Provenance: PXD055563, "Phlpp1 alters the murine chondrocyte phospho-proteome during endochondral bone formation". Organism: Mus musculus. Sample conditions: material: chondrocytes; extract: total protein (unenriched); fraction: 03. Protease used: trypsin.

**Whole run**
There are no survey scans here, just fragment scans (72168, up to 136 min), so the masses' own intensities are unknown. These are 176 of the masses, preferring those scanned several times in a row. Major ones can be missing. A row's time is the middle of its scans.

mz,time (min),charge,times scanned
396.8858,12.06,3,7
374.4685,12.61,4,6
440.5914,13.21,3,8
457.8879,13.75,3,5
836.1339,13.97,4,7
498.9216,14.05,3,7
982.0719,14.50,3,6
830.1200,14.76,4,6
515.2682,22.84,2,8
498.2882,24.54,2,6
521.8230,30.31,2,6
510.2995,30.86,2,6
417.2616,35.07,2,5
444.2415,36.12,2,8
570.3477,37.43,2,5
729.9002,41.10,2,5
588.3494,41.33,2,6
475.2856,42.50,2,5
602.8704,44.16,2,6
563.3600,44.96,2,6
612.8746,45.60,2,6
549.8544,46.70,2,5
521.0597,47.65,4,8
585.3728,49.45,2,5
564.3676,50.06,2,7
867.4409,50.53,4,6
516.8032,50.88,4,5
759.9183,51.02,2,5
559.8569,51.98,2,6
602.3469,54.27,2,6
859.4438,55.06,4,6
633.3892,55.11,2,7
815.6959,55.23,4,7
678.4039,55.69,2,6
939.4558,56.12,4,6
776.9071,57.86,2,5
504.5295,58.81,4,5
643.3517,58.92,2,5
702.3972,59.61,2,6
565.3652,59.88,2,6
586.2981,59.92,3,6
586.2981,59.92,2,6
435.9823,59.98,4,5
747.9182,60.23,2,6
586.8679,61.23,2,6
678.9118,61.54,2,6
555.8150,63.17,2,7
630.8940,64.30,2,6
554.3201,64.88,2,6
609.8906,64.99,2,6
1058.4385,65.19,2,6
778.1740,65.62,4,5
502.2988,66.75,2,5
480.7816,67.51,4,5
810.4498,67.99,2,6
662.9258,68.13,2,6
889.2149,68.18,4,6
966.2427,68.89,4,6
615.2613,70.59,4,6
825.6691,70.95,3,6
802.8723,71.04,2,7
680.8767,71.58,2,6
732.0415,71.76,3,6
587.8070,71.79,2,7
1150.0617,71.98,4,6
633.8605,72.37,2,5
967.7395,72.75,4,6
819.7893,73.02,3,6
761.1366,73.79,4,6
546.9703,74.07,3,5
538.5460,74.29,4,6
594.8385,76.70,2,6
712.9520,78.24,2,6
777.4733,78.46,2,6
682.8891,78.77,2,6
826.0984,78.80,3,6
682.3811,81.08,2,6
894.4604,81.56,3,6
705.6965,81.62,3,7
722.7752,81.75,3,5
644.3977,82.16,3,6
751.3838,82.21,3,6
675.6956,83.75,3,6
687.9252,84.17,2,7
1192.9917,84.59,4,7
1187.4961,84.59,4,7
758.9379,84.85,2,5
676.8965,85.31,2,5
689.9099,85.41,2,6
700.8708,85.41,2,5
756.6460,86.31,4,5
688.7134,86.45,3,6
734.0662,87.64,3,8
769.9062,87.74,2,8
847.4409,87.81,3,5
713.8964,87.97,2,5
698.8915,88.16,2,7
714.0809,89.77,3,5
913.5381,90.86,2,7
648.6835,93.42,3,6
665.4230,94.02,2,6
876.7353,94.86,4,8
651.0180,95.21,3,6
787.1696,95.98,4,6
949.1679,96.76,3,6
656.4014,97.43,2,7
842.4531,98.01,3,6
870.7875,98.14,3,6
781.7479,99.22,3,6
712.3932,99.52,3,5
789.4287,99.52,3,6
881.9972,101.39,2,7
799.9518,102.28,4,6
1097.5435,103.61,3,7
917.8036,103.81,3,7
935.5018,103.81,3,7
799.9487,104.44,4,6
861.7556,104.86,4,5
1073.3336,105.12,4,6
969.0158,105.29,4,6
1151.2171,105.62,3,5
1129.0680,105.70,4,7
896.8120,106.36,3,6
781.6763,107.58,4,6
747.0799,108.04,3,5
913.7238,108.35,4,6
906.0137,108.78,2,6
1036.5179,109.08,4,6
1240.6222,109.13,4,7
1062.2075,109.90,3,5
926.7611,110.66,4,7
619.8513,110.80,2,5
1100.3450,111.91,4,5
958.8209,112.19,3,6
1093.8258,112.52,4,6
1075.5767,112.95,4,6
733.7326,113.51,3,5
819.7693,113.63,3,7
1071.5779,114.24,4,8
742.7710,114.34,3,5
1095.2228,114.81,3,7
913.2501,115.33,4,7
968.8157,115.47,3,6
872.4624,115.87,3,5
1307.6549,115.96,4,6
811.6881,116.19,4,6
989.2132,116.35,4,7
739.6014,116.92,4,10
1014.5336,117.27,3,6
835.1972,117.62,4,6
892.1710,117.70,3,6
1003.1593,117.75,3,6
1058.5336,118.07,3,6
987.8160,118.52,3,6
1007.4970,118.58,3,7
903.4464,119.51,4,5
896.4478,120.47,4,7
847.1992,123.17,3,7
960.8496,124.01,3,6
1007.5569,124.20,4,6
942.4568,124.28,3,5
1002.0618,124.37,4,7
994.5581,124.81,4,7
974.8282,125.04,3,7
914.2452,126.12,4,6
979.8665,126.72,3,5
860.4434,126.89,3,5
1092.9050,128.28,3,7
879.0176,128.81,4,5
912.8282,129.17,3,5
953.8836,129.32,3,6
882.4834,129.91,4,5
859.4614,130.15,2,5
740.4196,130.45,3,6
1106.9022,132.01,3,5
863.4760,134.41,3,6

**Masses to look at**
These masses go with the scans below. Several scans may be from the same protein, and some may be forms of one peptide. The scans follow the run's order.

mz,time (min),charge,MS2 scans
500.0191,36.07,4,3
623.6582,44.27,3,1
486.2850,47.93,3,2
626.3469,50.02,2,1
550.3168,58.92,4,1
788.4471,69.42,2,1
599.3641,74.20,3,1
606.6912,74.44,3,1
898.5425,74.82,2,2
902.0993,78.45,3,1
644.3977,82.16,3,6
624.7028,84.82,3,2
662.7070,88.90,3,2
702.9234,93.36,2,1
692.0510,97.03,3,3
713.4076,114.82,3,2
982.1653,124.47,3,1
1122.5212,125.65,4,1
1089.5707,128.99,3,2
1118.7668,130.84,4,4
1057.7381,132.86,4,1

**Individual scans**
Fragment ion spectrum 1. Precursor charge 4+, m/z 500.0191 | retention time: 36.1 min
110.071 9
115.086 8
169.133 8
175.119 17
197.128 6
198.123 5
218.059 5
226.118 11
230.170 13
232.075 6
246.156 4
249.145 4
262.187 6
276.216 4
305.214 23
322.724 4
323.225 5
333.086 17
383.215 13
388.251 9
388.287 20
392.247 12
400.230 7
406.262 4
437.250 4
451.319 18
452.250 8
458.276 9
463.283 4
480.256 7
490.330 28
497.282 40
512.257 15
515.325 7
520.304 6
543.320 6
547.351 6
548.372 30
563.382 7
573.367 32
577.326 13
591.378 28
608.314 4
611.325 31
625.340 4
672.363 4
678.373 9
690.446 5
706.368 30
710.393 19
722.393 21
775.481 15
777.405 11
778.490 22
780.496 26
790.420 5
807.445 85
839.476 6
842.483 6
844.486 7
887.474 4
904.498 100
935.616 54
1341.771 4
Fragment ions: {"110.071": "imm(H)", "169.133": "int(PV-CO)", "175.119": "y1+", "197.128": "int(PV)", "218.059": "int(C[+57.0215]G)", "232.075": "int(AC[+57.0215])", "246.156": "y2+", "305.214": "tag ion", "333.086": "int(C[+57.0215]GD)", "383.215": "y3+", "490.330": "b2+", "512.257": "y4+", "563.382": "a3+", "573.367": "b3-H2O+", "591.378": "b3+", "608.314": "b15+++", "611.325": "y5+", "690.446": "b4+", "710.393": "y6+", "790.420": "y7-NH3+", "807.445": "y7+", "887.474": "y8-NH3+", "904.498": "y8+"}
Sequence: K[+304.2071]GTVAC[+57.0215]GDPPVVEHAR
Posterior probability: 65%
Runners-up: [+304.2071]-KGTVAC[+57.0215]GDPPVVEHAR 35%
The doubt is over which residue is modified.
From: Aggrecan core protein (Acan, Q61282)

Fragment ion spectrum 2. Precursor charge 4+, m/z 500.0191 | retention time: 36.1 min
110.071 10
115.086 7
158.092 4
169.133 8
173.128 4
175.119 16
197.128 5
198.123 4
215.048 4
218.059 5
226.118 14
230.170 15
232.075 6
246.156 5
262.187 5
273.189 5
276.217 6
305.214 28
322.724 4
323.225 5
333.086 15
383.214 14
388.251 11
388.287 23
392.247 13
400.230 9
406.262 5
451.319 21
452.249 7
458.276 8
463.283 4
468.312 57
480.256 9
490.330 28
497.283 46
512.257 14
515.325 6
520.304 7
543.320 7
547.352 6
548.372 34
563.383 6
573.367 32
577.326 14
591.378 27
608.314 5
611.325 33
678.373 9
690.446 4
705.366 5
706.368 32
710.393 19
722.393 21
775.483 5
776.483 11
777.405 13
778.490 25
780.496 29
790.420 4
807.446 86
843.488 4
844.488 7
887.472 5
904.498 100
Fragment ions: {"110.071": "imm(H)", "158.092": "y1-NH3+", "169.133": "int(PV-CO)", "175.119": "y1+", "197.128": "int(PV)", "218.059": "int(C[+57.0215]G)", "232.075": "int(AC[+57.0215])", "246.156": "y2+", "305.214": "tag ion", "333.086": "int(C[+57.0215]GD)", "383.214": "y3+", "490.330": "b2+", "512.257": "y4+", "563.383": "a3+", "573.367": "b3-H2O+", "591.378": "b3+", "608.314": "b15+++", "611.325": "y5+", "690.446": "b4+", "710.393": "y6+", "790.420": "y7-NH3+", "807.446": "y7+", "887.472": "y8-NH3+", "904.498": "y8+"}
Sequence: [+304.2071]-KGTVAC[+57.0215]GDPPVVEHAR
Posterior probability: 85%
Runners-up: K[+304.2071]GTVAC[+57.0215]GDPPVVEHAR 15%
The doubt is over which residue is modified.
From: Aggrecan core protein (Acan, Q61282)

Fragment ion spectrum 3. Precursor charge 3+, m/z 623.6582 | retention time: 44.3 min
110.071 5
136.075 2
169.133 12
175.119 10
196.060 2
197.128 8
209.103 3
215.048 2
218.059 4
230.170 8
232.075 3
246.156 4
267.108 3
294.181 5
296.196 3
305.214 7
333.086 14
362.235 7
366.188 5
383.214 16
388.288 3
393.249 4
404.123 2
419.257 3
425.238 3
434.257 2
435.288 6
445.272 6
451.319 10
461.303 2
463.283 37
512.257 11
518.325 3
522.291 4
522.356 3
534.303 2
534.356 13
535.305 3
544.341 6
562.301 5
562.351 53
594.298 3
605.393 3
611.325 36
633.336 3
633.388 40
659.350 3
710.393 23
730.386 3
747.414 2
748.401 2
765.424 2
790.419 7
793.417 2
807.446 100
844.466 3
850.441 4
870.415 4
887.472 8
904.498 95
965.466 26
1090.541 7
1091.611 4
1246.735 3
Relative to scan 2, this peptide measures about 128.09 Da lighter. Recurring here: that scan's y1+, y2+, y3+, y4+, y5+, y6+, y7+ and y8+. Moved by the same mass: scan 2's b2+ to 362.235 (b1+ here), b3+ to 463.283 (b2+ here), b4+ to 562.351 (b3+ here).
Fragment ions: {"110.071": "imm(H)", "169.133": "int(PV-CO)", "175.119": "y1+", "197.128": "int(PV)", "209.103": "int(HA)", "218.059": "int(C[+57.0215]G)", "232.075": "int(AC[+57.0215])", "246.156": "y2+", "267.108": "int(EH)", "294.181": "int(PPV)", "296.196": "int(PVV)", "305.214": "tag ion", "333.086": "int(C[+57.0215]GD)", "362.235": "b1+", "366.188": "y3-NH3+", "383.214": "y3+", "393.249": "int(PPVV)", "404.123": "int(AC[+57.0215]GD)", "425.238": "int(PVVE)", "435.288": "a2+", "445.272": "b2-H2O+", "463.283": "b2+", "512.257": "y4+", "522.291": "int(PPVVE)", "534.356": "a3+", "544.341": "b3-H2O+", "562.301": "int(PVVEH)", "562.351": "b3+", "594.298": "y5-NH3+", "605.393": "a4+", "611.325": "y5+", "633.336": "int(PVVEHA)", "633.388": "b4+", "659.350": "int(PPVVEH)", "710.393": "y6+", "765.424": "a5+", "790.419": "y7-NH3+", "793.417": "b5+", "807.446": "y7+", "850.441": "b6+", "887.472": "y8-NH3+", "904.498": "y8+", "965.466": "b7+"}
Sequence: [+304.2071]-GTVAC[+57.0215]GDPPVVEHAR
Posterior probability: 99%
From: Aggrecan core protein (Acan, Q61282)

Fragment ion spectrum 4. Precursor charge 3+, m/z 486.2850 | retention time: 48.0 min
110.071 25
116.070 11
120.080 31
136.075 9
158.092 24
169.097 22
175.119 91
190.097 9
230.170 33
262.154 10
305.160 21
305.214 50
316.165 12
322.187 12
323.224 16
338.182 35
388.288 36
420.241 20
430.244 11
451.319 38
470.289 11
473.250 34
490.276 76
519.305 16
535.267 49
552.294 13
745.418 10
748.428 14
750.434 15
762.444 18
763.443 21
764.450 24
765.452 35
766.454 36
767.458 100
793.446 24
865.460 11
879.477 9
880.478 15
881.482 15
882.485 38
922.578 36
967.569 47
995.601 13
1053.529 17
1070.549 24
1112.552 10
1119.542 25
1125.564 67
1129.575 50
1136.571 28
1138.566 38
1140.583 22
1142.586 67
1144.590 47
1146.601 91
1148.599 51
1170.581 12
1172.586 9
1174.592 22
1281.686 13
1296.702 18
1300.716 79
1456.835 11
Fragment ions: {"120.080": "imm(F)", "158.092": "y1-NH3+", "175.119": "y1+", "305.160": "y2-NH3+", "305.214": "tag ion", "316.165": "int(PAF)", "322.187": "y2+", "420.241": "b1+", "473.250": "y4-NH3+", "490.276": "y4+", "519.305": "y6++", "535.267": "b2+", "922.578": "y5+", "967.569": "b3+", "1456.835": "prec+"}
Sequence: [+304.2071]-DDK[+304.2071]PAFR
Posterior probability: 99%
From: Caldesmon 1 (Cald1, E9QA15)

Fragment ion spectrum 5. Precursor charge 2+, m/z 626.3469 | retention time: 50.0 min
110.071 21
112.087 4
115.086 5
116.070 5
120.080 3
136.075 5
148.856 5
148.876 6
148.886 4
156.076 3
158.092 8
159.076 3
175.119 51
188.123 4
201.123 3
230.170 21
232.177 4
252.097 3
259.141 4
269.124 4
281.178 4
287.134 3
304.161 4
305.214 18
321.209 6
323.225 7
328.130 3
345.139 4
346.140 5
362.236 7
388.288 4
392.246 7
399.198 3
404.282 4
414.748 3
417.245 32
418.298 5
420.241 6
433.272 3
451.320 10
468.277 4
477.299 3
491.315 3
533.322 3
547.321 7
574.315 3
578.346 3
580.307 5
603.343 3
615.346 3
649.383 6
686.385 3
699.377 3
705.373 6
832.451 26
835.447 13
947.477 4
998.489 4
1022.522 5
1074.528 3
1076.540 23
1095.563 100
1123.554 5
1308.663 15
Fragment ions: {"112.087": "imm(R-NH3)", "158.092": "y1-NH3+", "175.119": "y1+", "287.134": "y2-NH3+", "304.161": "y2+", "305.214": "tag ion", "345.139": "int(SAAD)", "392.246": "b1+", "417.245": "y3+", "491.315": "b2+", "578.346": "b3+", "649.383": "b4+", "835.447": "b6+"}
Sequence: [+304.2071]-SVSAADIER
Posterior probability: 99%
From: Katanin p60 ATPase-containing subunit A1 (Katna1, Q9WV86)

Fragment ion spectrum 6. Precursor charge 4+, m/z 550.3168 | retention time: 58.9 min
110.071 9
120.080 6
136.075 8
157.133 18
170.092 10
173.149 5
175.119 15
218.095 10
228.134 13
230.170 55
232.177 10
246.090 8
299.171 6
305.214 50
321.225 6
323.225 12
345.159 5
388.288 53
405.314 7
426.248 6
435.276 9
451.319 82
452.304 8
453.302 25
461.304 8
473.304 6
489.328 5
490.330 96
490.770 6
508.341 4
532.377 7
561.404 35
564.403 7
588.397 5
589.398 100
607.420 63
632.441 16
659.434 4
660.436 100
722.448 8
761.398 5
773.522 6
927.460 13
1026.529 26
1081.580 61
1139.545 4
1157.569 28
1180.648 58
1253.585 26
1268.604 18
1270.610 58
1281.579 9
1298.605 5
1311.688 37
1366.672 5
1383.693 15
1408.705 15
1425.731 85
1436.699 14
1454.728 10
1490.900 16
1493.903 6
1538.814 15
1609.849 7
Fragment ions: {"175.119": "y1+", "218.095": "int(NM-CO)", "228.134": "int(IN)", "246.090": "int(NM)", "299.171": "int(AIN)", "305.214": "tag ion", "345.159": "int(NMV)", "405.314": "a1+", "426.248": "y4++", "435.276": "b6-H2O++", "473.304": "b2-NH3+", "490.330": "b2+", "490.770": "y5++", "561.404": "a3+", "589.398": "b3+", "607.420": "y2+", "632.441": "a4+", "660.436": "b4+", "722.448": "y3+", "761.398": "y10-NH3++", "773.522": "b5+", "1081.580": "y6+", "1180.648": "y7+", "1311.688": "y8+", "1408.705": "y9-NH3+", "1425.731": "y9+", "1538.814": "y10+", "1609.849": "y11+"}
Sequence: K[+304.2071]GVAINMVTEEDK[+304.2071]R
Posterior probability: 55%
Runners-up: [+304.2071]-KGVAINMVTEEDK[+304.2071]R 45%
The doubt is over which residue is modified.
From: Eukaryotic initiation factor 4A-I (Eif4a1, P60843)

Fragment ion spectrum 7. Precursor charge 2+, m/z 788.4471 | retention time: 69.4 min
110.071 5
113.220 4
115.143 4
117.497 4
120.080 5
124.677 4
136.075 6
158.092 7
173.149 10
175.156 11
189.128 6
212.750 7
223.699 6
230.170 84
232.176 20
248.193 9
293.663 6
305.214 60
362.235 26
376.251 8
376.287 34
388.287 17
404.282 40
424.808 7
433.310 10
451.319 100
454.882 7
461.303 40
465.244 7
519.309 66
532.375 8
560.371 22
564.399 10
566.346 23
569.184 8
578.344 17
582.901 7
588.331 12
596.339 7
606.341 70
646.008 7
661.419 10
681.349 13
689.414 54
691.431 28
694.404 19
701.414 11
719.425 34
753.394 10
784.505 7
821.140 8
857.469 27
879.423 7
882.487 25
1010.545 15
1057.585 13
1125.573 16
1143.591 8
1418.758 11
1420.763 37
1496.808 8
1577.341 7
Fragment ions: {"136.075": "imm(Y)", "305.214": "tag ion", "376.287": "a1+", "404.282": "b1+", "433.310": "y1-H2O+", "451.319": "y1+", "519.309": "b2+", "566.346": "y2+", "578.344": "a3+", "588.331": "b3-H2O+", "606.341": "b3+", "691.431": "a4+", "694.404": "y3+", "701.414": "b4-H2O+", "719.425": "b4+", "857.469": "y4+", "882.487": "b5+", "1010.545": "b6+", "1057.585": "y6+", "1125.573": "b7+"}
Sequence: [+304.2071]-VN[+0.9840]SIYQDK[+304.2071]
Posterior probability: 99%
From: Aggrecan core protein (Acan, Q61282)

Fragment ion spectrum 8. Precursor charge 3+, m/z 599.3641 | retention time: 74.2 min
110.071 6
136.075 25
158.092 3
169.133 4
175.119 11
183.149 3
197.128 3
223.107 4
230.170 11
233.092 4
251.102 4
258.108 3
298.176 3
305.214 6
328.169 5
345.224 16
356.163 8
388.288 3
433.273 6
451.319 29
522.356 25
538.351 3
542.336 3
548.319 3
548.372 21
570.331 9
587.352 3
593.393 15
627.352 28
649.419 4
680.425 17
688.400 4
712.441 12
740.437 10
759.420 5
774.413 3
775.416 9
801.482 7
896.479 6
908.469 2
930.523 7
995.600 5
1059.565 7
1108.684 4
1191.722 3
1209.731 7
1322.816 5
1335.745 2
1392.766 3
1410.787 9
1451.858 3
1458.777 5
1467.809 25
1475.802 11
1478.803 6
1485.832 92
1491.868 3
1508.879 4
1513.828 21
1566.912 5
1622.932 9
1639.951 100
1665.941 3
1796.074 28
Fragment ions: {"158.092": "y1-NH3+", "175.119": "y1+", "305.214": "tag ion", "345.224": "y3+", "587.352": "y5+", "688.400": "y6+", "801.482": "y7+", "930.523": "y8+", "995.600": "b3+", "1059.565": "y9+", "1108.684": "b4+", "1191.722": "b5-H2O+", "1209.731": "b5+", "1322.816": "b6+", "1451.858": "b7+", "1508.879": "b8+", "1796.074": "prec+"}
Sequence: [+304.2071]-K[+304.2071]EELTLEGIR
Posterior probability: 90%
From: Eukaryotic initiation factor 4A-I (Eif4a1, P60843)

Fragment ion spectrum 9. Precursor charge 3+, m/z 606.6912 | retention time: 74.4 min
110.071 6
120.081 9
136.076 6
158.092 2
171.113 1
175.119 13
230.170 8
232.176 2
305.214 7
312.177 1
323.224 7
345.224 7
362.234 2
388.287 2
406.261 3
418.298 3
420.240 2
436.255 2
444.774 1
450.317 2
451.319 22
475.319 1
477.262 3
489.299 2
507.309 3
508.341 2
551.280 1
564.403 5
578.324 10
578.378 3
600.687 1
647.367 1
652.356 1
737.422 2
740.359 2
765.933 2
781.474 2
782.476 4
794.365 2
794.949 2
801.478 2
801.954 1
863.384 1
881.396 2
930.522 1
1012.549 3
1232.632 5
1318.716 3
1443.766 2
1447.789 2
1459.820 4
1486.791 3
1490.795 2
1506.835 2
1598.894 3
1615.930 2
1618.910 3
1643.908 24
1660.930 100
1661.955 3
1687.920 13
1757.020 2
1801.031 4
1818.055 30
Fragment ions: {"158.092": "y1-NH3+", "175.119": "y1+", "305.214": "tag ion", "345.224": "y3+", "436.255": "b2-NH3++", "444.774": "b2++", "600.687": "prec-H2O+++", "737.422": "b7++", "765.933": "b8++", "801.478": "y7+", "930.522": "y8+", "1818.055": "prec+"}
Sequence: [+304.2071]-K[+304.2071]EELTLEGIR plus a sodium ion in place of a proton (+21.982 Da), site not determined
Posterior probability: 40%
From: Eukaryotic initiation factor 4A-I (Eif4a1, P60843), if the peptide is right

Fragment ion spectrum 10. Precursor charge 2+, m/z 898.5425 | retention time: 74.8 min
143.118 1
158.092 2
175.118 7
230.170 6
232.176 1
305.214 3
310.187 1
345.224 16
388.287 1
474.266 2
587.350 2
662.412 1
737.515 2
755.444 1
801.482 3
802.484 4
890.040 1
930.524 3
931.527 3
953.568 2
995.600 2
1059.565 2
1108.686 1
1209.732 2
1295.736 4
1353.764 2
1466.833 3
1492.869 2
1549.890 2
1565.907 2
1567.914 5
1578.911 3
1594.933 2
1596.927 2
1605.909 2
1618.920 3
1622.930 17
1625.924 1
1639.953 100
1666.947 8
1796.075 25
Same neutral mass as scan 8, in a different charge state. Recurring here: that scan's b4+, b5+, y1+, y3+, y5+, y7+, y8+ and y9+.
Fragment ions: {"158.092": "y1-NH3+", "175.118": "y1+", "305.214": "tag ion", "345.224": "y3+", "474.266": "y4+", "587.350": "y5+", "737.515": "b1+", "801.482": "y7+", "802.484": "b9-H2O++", "930.524": "y8+", "995.600": "b3+", "1059.565": "y9+", "1108.686": "b4+", "1209.732": "b5+", "1796.075": "prec+"}
Sequence: [+304.2071]-K[+304.2071]EELTLEGIR
Posterior probability: 99%
From: Eukaryotic initiation factor 4A-I (Eif4a1, P60843)

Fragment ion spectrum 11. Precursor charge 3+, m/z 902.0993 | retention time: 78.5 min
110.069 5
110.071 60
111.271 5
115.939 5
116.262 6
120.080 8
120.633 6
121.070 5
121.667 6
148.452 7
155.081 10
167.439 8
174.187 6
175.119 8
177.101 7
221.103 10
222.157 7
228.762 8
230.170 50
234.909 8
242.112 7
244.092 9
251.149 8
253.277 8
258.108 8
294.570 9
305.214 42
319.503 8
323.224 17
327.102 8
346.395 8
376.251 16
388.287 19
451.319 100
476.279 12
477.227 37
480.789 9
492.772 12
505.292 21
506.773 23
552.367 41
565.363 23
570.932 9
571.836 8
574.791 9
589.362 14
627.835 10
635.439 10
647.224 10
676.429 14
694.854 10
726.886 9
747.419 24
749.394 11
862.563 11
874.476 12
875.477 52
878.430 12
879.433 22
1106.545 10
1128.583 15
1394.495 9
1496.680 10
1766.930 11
Fragment ions: {"305.214": "tag ion", "451.319": "y1+", "476.279": "b2+", "552.367": "y2+", "589.362": "b3+", "749.394": "b4+", "878.430": "b5+", "1106.545": "b7+"}
Sequence: [+304.2071]-GNLC[+57.0215]EIDQEQC[+57.0215]EEGWTK[+304.2071]
Posterior probability: 90%
From: a variant or close relative of Aggrecan core protein (Acan, Q61282)

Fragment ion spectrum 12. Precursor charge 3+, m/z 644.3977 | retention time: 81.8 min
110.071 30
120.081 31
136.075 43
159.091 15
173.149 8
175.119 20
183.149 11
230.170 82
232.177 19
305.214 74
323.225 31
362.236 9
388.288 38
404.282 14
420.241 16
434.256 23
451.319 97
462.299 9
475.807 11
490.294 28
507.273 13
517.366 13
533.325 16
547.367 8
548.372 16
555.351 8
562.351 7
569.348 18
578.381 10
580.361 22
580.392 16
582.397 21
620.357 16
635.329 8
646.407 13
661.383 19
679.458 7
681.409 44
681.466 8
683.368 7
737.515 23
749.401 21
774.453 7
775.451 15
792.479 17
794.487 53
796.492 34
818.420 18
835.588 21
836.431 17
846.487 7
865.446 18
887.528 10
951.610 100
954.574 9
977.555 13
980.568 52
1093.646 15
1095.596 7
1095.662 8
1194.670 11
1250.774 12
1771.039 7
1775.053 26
Fragment ions: {"159.091": "imm(W)", "305.214": "tag ion", "451.319": "y1+", "562.351": "y2-H2O+", "569.348": "b4++", "580.361": "y2+", "681.409": "y3+", "737.515": "b1+", "794.487": "y4+", "951.610": "b3+", "980.568": "y5+", "1095.596": "y6+", "1194.670": "y7+", "1250.774": "b5+"}
Sequence: [+304.2071]-K[+304.2071]VDWLTEK[+304.2071]
Posterior probability: 99%
From: Eukaryotic initiation factor 4A-I (Eif4a1, P60843) (or a close relative)

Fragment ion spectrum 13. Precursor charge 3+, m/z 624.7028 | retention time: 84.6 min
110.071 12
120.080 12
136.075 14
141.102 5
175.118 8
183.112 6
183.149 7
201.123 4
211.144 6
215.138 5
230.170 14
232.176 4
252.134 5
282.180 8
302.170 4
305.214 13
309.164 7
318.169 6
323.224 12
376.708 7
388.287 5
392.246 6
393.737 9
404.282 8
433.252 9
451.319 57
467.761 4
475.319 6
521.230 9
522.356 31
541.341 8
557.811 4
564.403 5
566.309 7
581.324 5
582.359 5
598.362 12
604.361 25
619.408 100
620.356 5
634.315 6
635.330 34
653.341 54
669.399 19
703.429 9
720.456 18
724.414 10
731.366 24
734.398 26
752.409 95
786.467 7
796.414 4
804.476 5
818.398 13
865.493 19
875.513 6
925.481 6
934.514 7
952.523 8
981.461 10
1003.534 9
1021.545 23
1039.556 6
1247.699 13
Fragment ions: {"183.112": "int(LS-H2O)", "201.123": "int(LS)", "215.138": "int(LT)", "302.170": "int(SLT)", "305.214": "tag ion", "392.246": "b1+", "451.319": "y1+", "522.356": "y2+", "566.309": "b3+", "619.408": "y3+", "635.330": "b4-H2O+", "653.341": "b4+", "703.429": "y4-NH3+", "720.456": "y4+", "724.414": "a5+", "734.398": "b5-H2O+", "752.409": "b5+", "865.493": "b6+", "934.514": "b7-H2O+", "952.523": "b7+", "1021.545": "b8-H2O+", "1039.556": "b8+"}
Sequence: [+304.2071]-SSSSVLSSLTPAK[+304.2071]
Posterior probability: 99%
From: Metastasis-associated protein MTA1 (Mta1, Q8K4B0)

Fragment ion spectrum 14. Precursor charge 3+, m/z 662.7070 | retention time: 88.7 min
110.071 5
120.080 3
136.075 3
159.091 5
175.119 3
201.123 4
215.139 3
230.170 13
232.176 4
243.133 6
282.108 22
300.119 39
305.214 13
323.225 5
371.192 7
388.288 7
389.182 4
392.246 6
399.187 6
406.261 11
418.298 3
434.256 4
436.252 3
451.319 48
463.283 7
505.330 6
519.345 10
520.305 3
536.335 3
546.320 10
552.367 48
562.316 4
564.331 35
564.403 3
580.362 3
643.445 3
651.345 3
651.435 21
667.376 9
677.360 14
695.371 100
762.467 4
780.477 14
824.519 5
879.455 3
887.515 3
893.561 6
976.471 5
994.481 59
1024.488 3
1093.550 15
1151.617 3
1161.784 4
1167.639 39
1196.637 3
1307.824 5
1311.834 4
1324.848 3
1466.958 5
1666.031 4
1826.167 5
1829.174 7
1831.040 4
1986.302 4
Fragment ions: {"201.123": "int(VT)", "215.139": "int(LE-CO)", "243.133": "int(LE)", "282.108": "int(PSD-H2O)", "300.119": "int(PSD)", "305.214": "tag ion", "392.246": "b1+", "399.187": "int(PSDV)", "451.319": "y1+", "463.283": "b2+", "536.335": "a3+", "546.320": "b3-H2O+", "552.367": "y2+", "564.331": "b3+", "651.435": "y3+", "667.376": "a4+", "677.360": "b4-H2O+", "695.371": "b4+", "762.467": "y4-H2O+", "780.477": "y4+", "879.455": "b6+", "893.561": "y5+", "976.471": "b7-H2O+", "994.481": "b7+", "1093.550": "b8+"}
Sequence: [+304.2071]-SATMPSDVLEVTK[+304.2071]
Posterior probability: 99%
From: Eukaryotic initiation factor 4A-I (Eif4a1, P60843)

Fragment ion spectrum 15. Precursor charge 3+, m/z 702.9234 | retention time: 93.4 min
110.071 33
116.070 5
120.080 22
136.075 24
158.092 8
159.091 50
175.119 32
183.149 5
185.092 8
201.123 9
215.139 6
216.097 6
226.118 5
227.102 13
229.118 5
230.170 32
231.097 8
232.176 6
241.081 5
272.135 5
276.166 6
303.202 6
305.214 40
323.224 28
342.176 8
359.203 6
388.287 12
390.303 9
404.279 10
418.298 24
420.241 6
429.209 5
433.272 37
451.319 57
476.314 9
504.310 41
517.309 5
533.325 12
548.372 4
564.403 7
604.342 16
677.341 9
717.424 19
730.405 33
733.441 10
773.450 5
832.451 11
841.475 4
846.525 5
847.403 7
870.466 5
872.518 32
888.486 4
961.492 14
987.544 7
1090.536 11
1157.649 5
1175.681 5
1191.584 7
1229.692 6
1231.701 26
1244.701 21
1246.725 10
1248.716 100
Fragment ions: none made
Sequence: unidentified
Some peaks fit a peptide that may have been co-isolated: [+304.2071]-QAPEWTEEDLSQLTR, charge 3, m/z 703.03; its peaks: y1+ 175.119, y2+ 276.166, b2+ 504.310, y4+ 517.309, y5+ 604.342, y6+ 717.424, b4+ 730.405, y7+ 832.451, y8+ 961.492, y9+ 1090.536, y10+ 1191.584

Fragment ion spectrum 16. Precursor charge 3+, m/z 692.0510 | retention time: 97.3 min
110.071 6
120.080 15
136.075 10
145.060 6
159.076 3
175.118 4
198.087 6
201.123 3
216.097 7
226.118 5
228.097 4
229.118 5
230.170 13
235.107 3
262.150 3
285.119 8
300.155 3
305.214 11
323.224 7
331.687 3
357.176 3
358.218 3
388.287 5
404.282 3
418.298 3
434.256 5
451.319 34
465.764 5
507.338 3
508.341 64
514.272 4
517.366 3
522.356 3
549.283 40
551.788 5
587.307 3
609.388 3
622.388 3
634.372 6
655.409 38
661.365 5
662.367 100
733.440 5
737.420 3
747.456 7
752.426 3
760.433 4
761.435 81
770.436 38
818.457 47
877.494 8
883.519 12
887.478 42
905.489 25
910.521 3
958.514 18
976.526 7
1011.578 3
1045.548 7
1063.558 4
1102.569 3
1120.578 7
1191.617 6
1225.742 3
Fragment ions: {"120.080": "imm(F)", "145.060": "int(GS)", "159.076": "int(SA)", "198.087": "int(GSA-H2O)", "201.123": "int(DL-CO)", "216.097": "int(GSA)", "229.118": "int(DL)", "300.155": "int(ALD)", "305.214": "tag ion", "357.176": "int(GALD)", "434.256": "b1+", "451.319": "y1+", "508.341": "y2+", "549.283": "b2+", "634.372": "a3+", "655.409": "y3+", "662.367": "b3+", "733.440": "a4+", "752.426": "y4-H2O+", "761.435": "b4+", "770.436": "y4+", "818.457": "b5+", "877.494": "a6+", "883.519": "y5+", "887.478": "b6-H2O+", "905.489": "b6+", "958.514": "b7-H2O+", "976.526": "b7+", "1011.578": "y7+", "1045.548": "b8-H2O+", "1063.558": "b8+", "1102.569": "b9-H2O+", "1120.578": "b9+", "1191.617": "b10+"}
Sequence: [+304.2071]-EDLVGSASGALDFGK[+304.2071]
Posterior probability: 99%
From: Aggrecan core protein (Acan, Q61282)

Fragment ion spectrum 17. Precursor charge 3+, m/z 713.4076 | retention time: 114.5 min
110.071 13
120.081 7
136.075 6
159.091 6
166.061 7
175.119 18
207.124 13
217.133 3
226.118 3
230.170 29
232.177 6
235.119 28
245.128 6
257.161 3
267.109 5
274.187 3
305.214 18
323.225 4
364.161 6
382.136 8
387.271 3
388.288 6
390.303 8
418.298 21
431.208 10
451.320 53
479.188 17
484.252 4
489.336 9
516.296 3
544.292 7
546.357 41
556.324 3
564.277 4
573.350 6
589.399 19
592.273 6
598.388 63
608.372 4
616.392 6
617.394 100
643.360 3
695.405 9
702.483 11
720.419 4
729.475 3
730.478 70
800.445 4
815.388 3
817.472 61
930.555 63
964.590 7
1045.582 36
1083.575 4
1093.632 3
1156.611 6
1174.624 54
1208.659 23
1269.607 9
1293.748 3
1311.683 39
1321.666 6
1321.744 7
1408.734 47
Fragment ions: {"110.071": "imm(H)", "120.081": "imm(F)", "159.091": "imm(W)", "175.119": "y1+", "207.124": "int(PH-CO)", "217.133": "int(PF-CO)", "235.119": "int(PH)", "245.128": "int(PF)", "257.161": "y2-NH3+", "267.109": "int(HE)", "274.187": "y2+", "305.214": "tag ion", "364.161": "int(PHE)", "382.136": "int(HED)", "387.271": "y3+", "390.303": "a1+", "418.298": "b1+", "431.208": "int(PFW)", "479.188": "int(PHED)", "489.336": "b2+", "544.292": "int(LPFW)", "546.357": "b3+", "556.324": "y4-NH3+", "573.350": "y4+", "589.399": "a4+", "592.273": "int(PHEDL)", "617.394": "b4+", "643.360": "int(PFWLV)", "702.483": "a5+", "720.419": "y5+", "730.478": "b5+", "800.445": "y6-NH3+", "817.472": "y6+", "930.555": "y7+", "964.590": "b7+", "1045.582": "y8+", "1093.632": "b8+", "1156.611": "y9-H2O+", "1174.624": "y9+", "1208.659": "b9+", "1293.748": "a10+", "1311.683": "y10+", "1321.744": "b10+", "1408.734": "y11+"}
Sequence: [+304.2071]-LAGALPHEDLPFWLVR
Posterior probability: 99%
From: Lipase maturation factor 2 (Lmf2, Q8C3X8)

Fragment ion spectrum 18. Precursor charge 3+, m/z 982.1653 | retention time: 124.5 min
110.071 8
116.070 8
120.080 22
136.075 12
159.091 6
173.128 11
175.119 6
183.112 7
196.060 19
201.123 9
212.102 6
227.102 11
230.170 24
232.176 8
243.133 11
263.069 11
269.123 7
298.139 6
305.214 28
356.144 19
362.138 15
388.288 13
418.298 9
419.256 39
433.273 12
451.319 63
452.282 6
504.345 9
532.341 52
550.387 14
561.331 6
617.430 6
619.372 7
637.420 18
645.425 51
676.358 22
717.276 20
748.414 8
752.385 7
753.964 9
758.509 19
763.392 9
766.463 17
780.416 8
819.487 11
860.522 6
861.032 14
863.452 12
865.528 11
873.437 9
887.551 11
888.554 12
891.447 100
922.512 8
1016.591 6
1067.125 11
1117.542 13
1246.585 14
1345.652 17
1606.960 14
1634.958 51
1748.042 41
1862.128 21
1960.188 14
Fragment ions: {"305.214": "tag ion", "356.144": "int(PEE)", "433.273": "b1+", "451.319": "y1+", "550.387": "y2+", "561.331": "b2+", "637.420": "y3+", "676.358": "b3+", "763.392": "b4+", "766.463": "y4+", "863.452": "a5+", "865.528": "y5+", "873.437": "b5-H2O+", "891.447": "b5+", "1117.542": "b7+", "1246.585": "b8+", "1345.652": "b9+"}
Sequence: [+304.2071]-QQDSQPEEVMDVLEM[+15.9949]VESVK[+304.2071]
Posterior probability: 80%
Runners-up: [+304.2071]-QQDSQPEEVM[+15.9949]DVLEMVESVK[+304.2071] 20%
The doubt is over which residue is modified.
From: Pinin (Pnn, O35691)

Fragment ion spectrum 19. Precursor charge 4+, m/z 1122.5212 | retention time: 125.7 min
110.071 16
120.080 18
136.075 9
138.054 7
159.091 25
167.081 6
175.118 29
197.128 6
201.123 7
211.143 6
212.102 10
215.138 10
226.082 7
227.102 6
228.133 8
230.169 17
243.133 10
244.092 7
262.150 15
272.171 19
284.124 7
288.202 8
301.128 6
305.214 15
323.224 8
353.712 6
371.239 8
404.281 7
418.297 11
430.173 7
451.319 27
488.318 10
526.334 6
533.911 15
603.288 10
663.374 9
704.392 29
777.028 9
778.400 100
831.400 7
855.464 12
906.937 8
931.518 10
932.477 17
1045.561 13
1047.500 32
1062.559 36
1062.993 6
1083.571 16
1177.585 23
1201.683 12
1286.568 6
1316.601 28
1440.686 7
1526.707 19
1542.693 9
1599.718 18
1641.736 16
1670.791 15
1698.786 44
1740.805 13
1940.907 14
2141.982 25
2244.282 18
Fragment ions: {"120.080": "imm(F)", "159.091": "imm(W)", "175.118": "y1+", "284.124": "int(PEG)", "288.202": "y2+", "305.214": "tag ion", "430.173": "int(WNE)", "488.318": "y4+", "663.374": "b3+", "704.392": "y6+", "931.518": "y8+", "1062.559": "y9+", "1177.585": "y10+", "1526.707": "y13+", "1641.736": "y14+", "1740.805": "y15+"}
Sequence: [+304.2071]-SRDNGPDGM[+15.9949]EPEGVIESNWNEIVDSFDDMNLSESLLR
Posterior probability: 90%
From: Eukaryotic initiation factor 4A-I (Eif4a1, P60843)

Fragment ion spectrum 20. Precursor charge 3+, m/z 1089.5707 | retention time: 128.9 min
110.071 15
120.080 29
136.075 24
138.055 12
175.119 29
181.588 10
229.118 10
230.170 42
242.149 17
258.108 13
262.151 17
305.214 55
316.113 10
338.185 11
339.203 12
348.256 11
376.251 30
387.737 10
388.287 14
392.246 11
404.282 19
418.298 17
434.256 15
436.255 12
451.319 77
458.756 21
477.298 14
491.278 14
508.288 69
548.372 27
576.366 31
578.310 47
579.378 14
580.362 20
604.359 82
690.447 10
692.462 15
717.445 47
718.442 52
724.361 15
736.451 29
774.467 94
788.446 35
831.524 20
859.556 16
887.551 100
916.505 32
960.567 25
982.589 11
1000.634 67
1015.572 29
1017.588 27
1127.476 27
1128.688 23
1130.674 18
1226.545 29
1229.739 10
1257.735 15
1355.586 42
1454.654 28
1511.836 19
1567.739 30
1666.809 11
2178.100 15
Fragment ions: {"120.080": "imm(F)", "175.119": "y1+", "229.118": "int(VE)", "242.149": "int(LQ)", "258.108": "int(QE)", "262.151": "y2+", "305.214": "tag ion", "434.256": "b1+", "491.278": "b2+", "508.288": "y4+", "576.366": "a3+", "604.359": "b3+", "717.445": "b4+", "724.361": "y6+", "774.467": "b5+", "859.556": "a6+", "887.551": "b6+", "1000.634": "b7+", "1127.476": "y9+", "1128.688": "b8+", "1226.545": "y10+", "1229.739": "a9+", "1257.735": "b9+", "1355.586": "y11+", "1454.654": "y12+", "1511.836": "b12-H2O+", "1567.739": "y13+", "1666.809": "y14+"}
Sequence: [+304.2071]-EGLIGLLQEGNTAVLVEVNC[+57.0215]ETDFVSR
Posterior probability: 99%
From: Elongation factor Ts, mitochondrial (Tsfm, Q9CZR8)

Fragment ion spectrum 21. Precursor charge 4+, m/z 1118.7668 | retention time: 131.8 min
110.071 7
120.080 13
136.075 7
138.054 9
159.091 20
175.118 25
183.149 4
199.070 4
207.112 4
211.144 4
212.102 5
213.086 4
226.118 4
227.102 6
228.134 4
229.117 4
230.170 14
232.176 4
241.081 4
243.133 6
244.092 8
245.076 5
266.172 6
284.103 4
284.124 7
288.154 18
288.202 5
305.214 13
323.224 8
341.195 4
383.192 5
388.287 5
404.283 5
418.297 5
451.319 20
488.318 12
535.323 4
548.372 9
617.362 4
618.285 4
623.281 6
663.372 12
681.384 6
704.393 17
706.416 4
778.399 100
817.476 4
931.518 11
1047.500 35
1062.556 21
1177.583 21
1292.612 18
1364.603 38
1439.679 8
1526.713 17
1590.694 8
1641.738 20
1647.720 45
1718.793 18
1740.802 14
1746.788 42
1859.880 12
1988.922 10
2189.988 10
Against scan 19, this peptide measures about 15.02 Da lighter. Shared peaks include that scan's y4+, y6+, y8+, y9+, y10+, y13+, y14+ and y15+.
Fragment ions: {"120.080": "imm(F)", "159.091": "imm(W)", "175.118": "y1+", "213.086": "int(PD)", "227.102": "int(EP)", "228.134": "int(NL)", "243.133": "int(IE)", "244.092": "int(NE)", "284.124": "int(PEG)", "288.202": "y2+", "305.214": "tag ion", "383.192": "int(PEGV)", "488.318": "y4+", "617.362": "y5+", "618.285": "b9++", "663.372": "b3+", "704.393": "y6+", "778.399": "b4+", "817.476": "y7+", "931.518": "y8+", "1047.500": "b7+", "1062.556": "y9+", "1177.583": "y10+", "1292.612": "y11+", "1364.603": "b10+", "1439.679": "y12+", "1526.713": "y13+", "1590.694": "b12+", "1641.738": "y14+", "1647.720": "b13+", "1718.793": "a14+", "1740.802": "y15+", "1746.788": "b14+", "1859.880": "b15+", "1988.922": "b16+", "2189.988": "b18+"}
Sequence: [+304.2071]-SRDN[+0.9840]GPDGMEPEGVIESNWNEIVDSFDDMNLSESLLR
Posterior probability: 98%
From: Eukaryotic initiation factor 4A-I (Eif4a1, P60843)

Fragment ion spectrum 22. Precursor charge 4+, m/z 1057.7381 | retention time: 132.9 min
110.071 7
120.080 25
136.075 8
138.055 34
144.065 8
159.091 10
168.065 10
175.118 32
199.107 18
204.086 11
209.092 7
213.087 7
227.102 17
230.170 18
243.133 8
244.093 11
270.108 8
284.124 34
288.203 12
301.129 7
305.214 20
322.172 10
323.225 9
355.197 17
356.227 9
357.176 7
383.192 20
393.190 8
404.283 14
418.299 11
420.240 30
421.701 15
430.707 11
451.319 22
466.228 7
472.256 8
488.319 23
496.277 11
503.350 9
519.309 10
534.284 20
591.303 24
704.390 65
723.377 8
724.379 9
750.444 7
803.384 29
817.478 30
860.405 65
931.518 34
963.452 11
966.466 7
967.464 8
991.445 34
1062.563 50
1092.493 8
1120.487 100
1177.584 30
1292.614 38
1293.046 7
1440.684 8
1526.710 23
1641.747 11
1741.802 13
Against scan 21, this peptide measures about 244.11 Da lighter. The peaks in common include that scan's y6+, y7+, y8+, y9+, y10+, y11+, y13+ and y14+. Shifted by that mass: that scan's b4+ to 534.284 (b2+ here), b7+ to 803.384 (b5+ here), b10+ to 1120.487 (b8+ here).
Fragment ions: {"120.080": "imm(F)", "159.091": "imm(W)", "175.118": "y1+", "199.107": "int(EP-CO)", "209.092": "int(EP-H2O)", "213.087": "int(PD)", "227.102": "int(EP)", "243.133": "int(IE)", "244.093": "int(NE)", "270.108": "int(GPD)", "284.124": "int(PEG)", "288.203": "y2+", "301.129": "int(NW)", "305.214": "tag ion", "357.176": "int(NEI)", "383.192": "int(PEGV)", "420.240": "b1+", "488.319": "y4+", "496.277": "int(PEGVI)", "534.284": "b2+", "591.303": "b3+", "704.390": "y6+", "803.384": "b5+", "817.478": "y7+", "860.405": "b6+", "931.518": "y8+", "963.452": "a7+", "991.445": "b7+", "1062.563": "y9+", "1092.493": "a8+", "1120.487": "b8+", "1177.584": "y10+", "1292.614": "y11+", "1526.710": "y13+", "1641.747": "y14+"}
Sequence: [+304.2071]-DNGPDGMEPEGVIESNWNEIVDSFDDMNLSESLLR
Posterior probability: 99%
From: Eukaryotic initiation factor 4A-I (Eif4a1, P60843)

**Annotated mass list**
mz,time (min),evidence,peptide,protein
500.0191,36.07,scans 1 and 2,[+304.2071]-KGTVAC[+57.0215]GDPPVVEHAR (site uncertain),Acan
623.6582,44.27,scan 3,[+304.2071]-GTVAC[+57.0215]GDPPVVEHAR,Acan
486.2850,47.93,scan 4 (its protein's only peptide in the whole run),[+304.2071]-DDK[+304.2071]PAFR,Cald1 (rests on one peptide)
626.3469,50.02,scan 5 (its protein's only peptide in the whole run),[+304.2071]-SVSAADIER,Katna1 (rests on one peptide)
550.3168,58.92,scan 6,K[+304.2071]GVAINMVTEEDK[+304.2071]R (site uncertain),Eif4a1
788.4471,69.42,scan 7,[+304.2071]-VN[+0.9840]SIYQDK[+304.2071],Acan
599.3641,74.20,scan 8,[+304.2071]-K[+304.2071]EELTLEGIR,Eif4a1
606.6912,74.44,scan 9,"[+304.2071]-K[+304.2071]EELTLEGIR plus a sodium ion in place of a proton (+21.982 Da), site not determined (only a guess)","Eif4a1, if the peptide is right"
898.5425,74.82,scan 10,[+304.2071]-K[+304.2071]EELTLEGIR,Eif4a1
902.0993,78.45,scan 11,[+304.2071]-GNLC[+57.0215]EIDQEQC[+57.0215]EEGWTK[+304.2071],a variant or close relative of Acan
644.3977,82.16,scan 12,[+304.2071]-K[+304.2071]VDWLTEK[+304.2071],Eif4a1 (or a close relative)
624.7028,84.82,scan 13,[+304.2071]-SSSSVLSSLTPAK[+304.2071],Mta1
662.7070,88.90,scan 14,[+304.2071]-SATMPSDVLEVTK[+304.2071],Eif4a1
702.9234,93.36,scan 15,unknown,-
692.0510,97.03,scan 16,[+304.2071]-EDLVGSASGALDFGK[+304.2071],Acan
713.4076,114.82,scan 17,[+304.2071]-LAGALPHEDLPFWLVR,Lmf2
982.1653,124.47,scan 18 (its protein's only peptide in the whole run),[+304.2071]-QQDSQPEEVMDVLEM[+15.9949]VESVK[+304.2071] (site uncertain),Pnn (rests on one peptide)
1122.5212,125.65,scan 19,[+304.2071]-SRDNGPDGM[+15.9949]EPEGVIESNWNEIVDSFDDMNLSESLLR,Eif4a1
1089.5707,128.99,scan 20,[+304.2071]-EGLIGLLQEGNTAVLVEVNC[+57.0215]ETDFVSR,Tsfm
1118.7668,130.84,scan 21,[+304.2071]-SRDN[+0.9840]GPDGMEPEGVIESNWNEIVDSFDDMNLSESLLR,Eif4a1
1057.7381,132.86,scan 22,[+304.2071]-DNGPDGMEPEGVIESNWNEIVDSFDDMNLSESLLR,Eif4a1

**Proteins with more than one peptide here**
- Scans 1, 2, 3, 7, 11 and 16: 5 peptides of Aggrecan core protein (Acan, Q61282) or of its close relatives.
- Scans 6, 8, 10, 12, 14, 19, 21 and 22: 6 peptides of Eukaryotic initiation factor 4A-I (Eif4a1, P60843). These scans cover residues 9-45, 213-225, 238-247, 284-291 and 369-382 of its 406 residues. 1 of the peptides could also come from a close relative. Scan 9 may belong here too.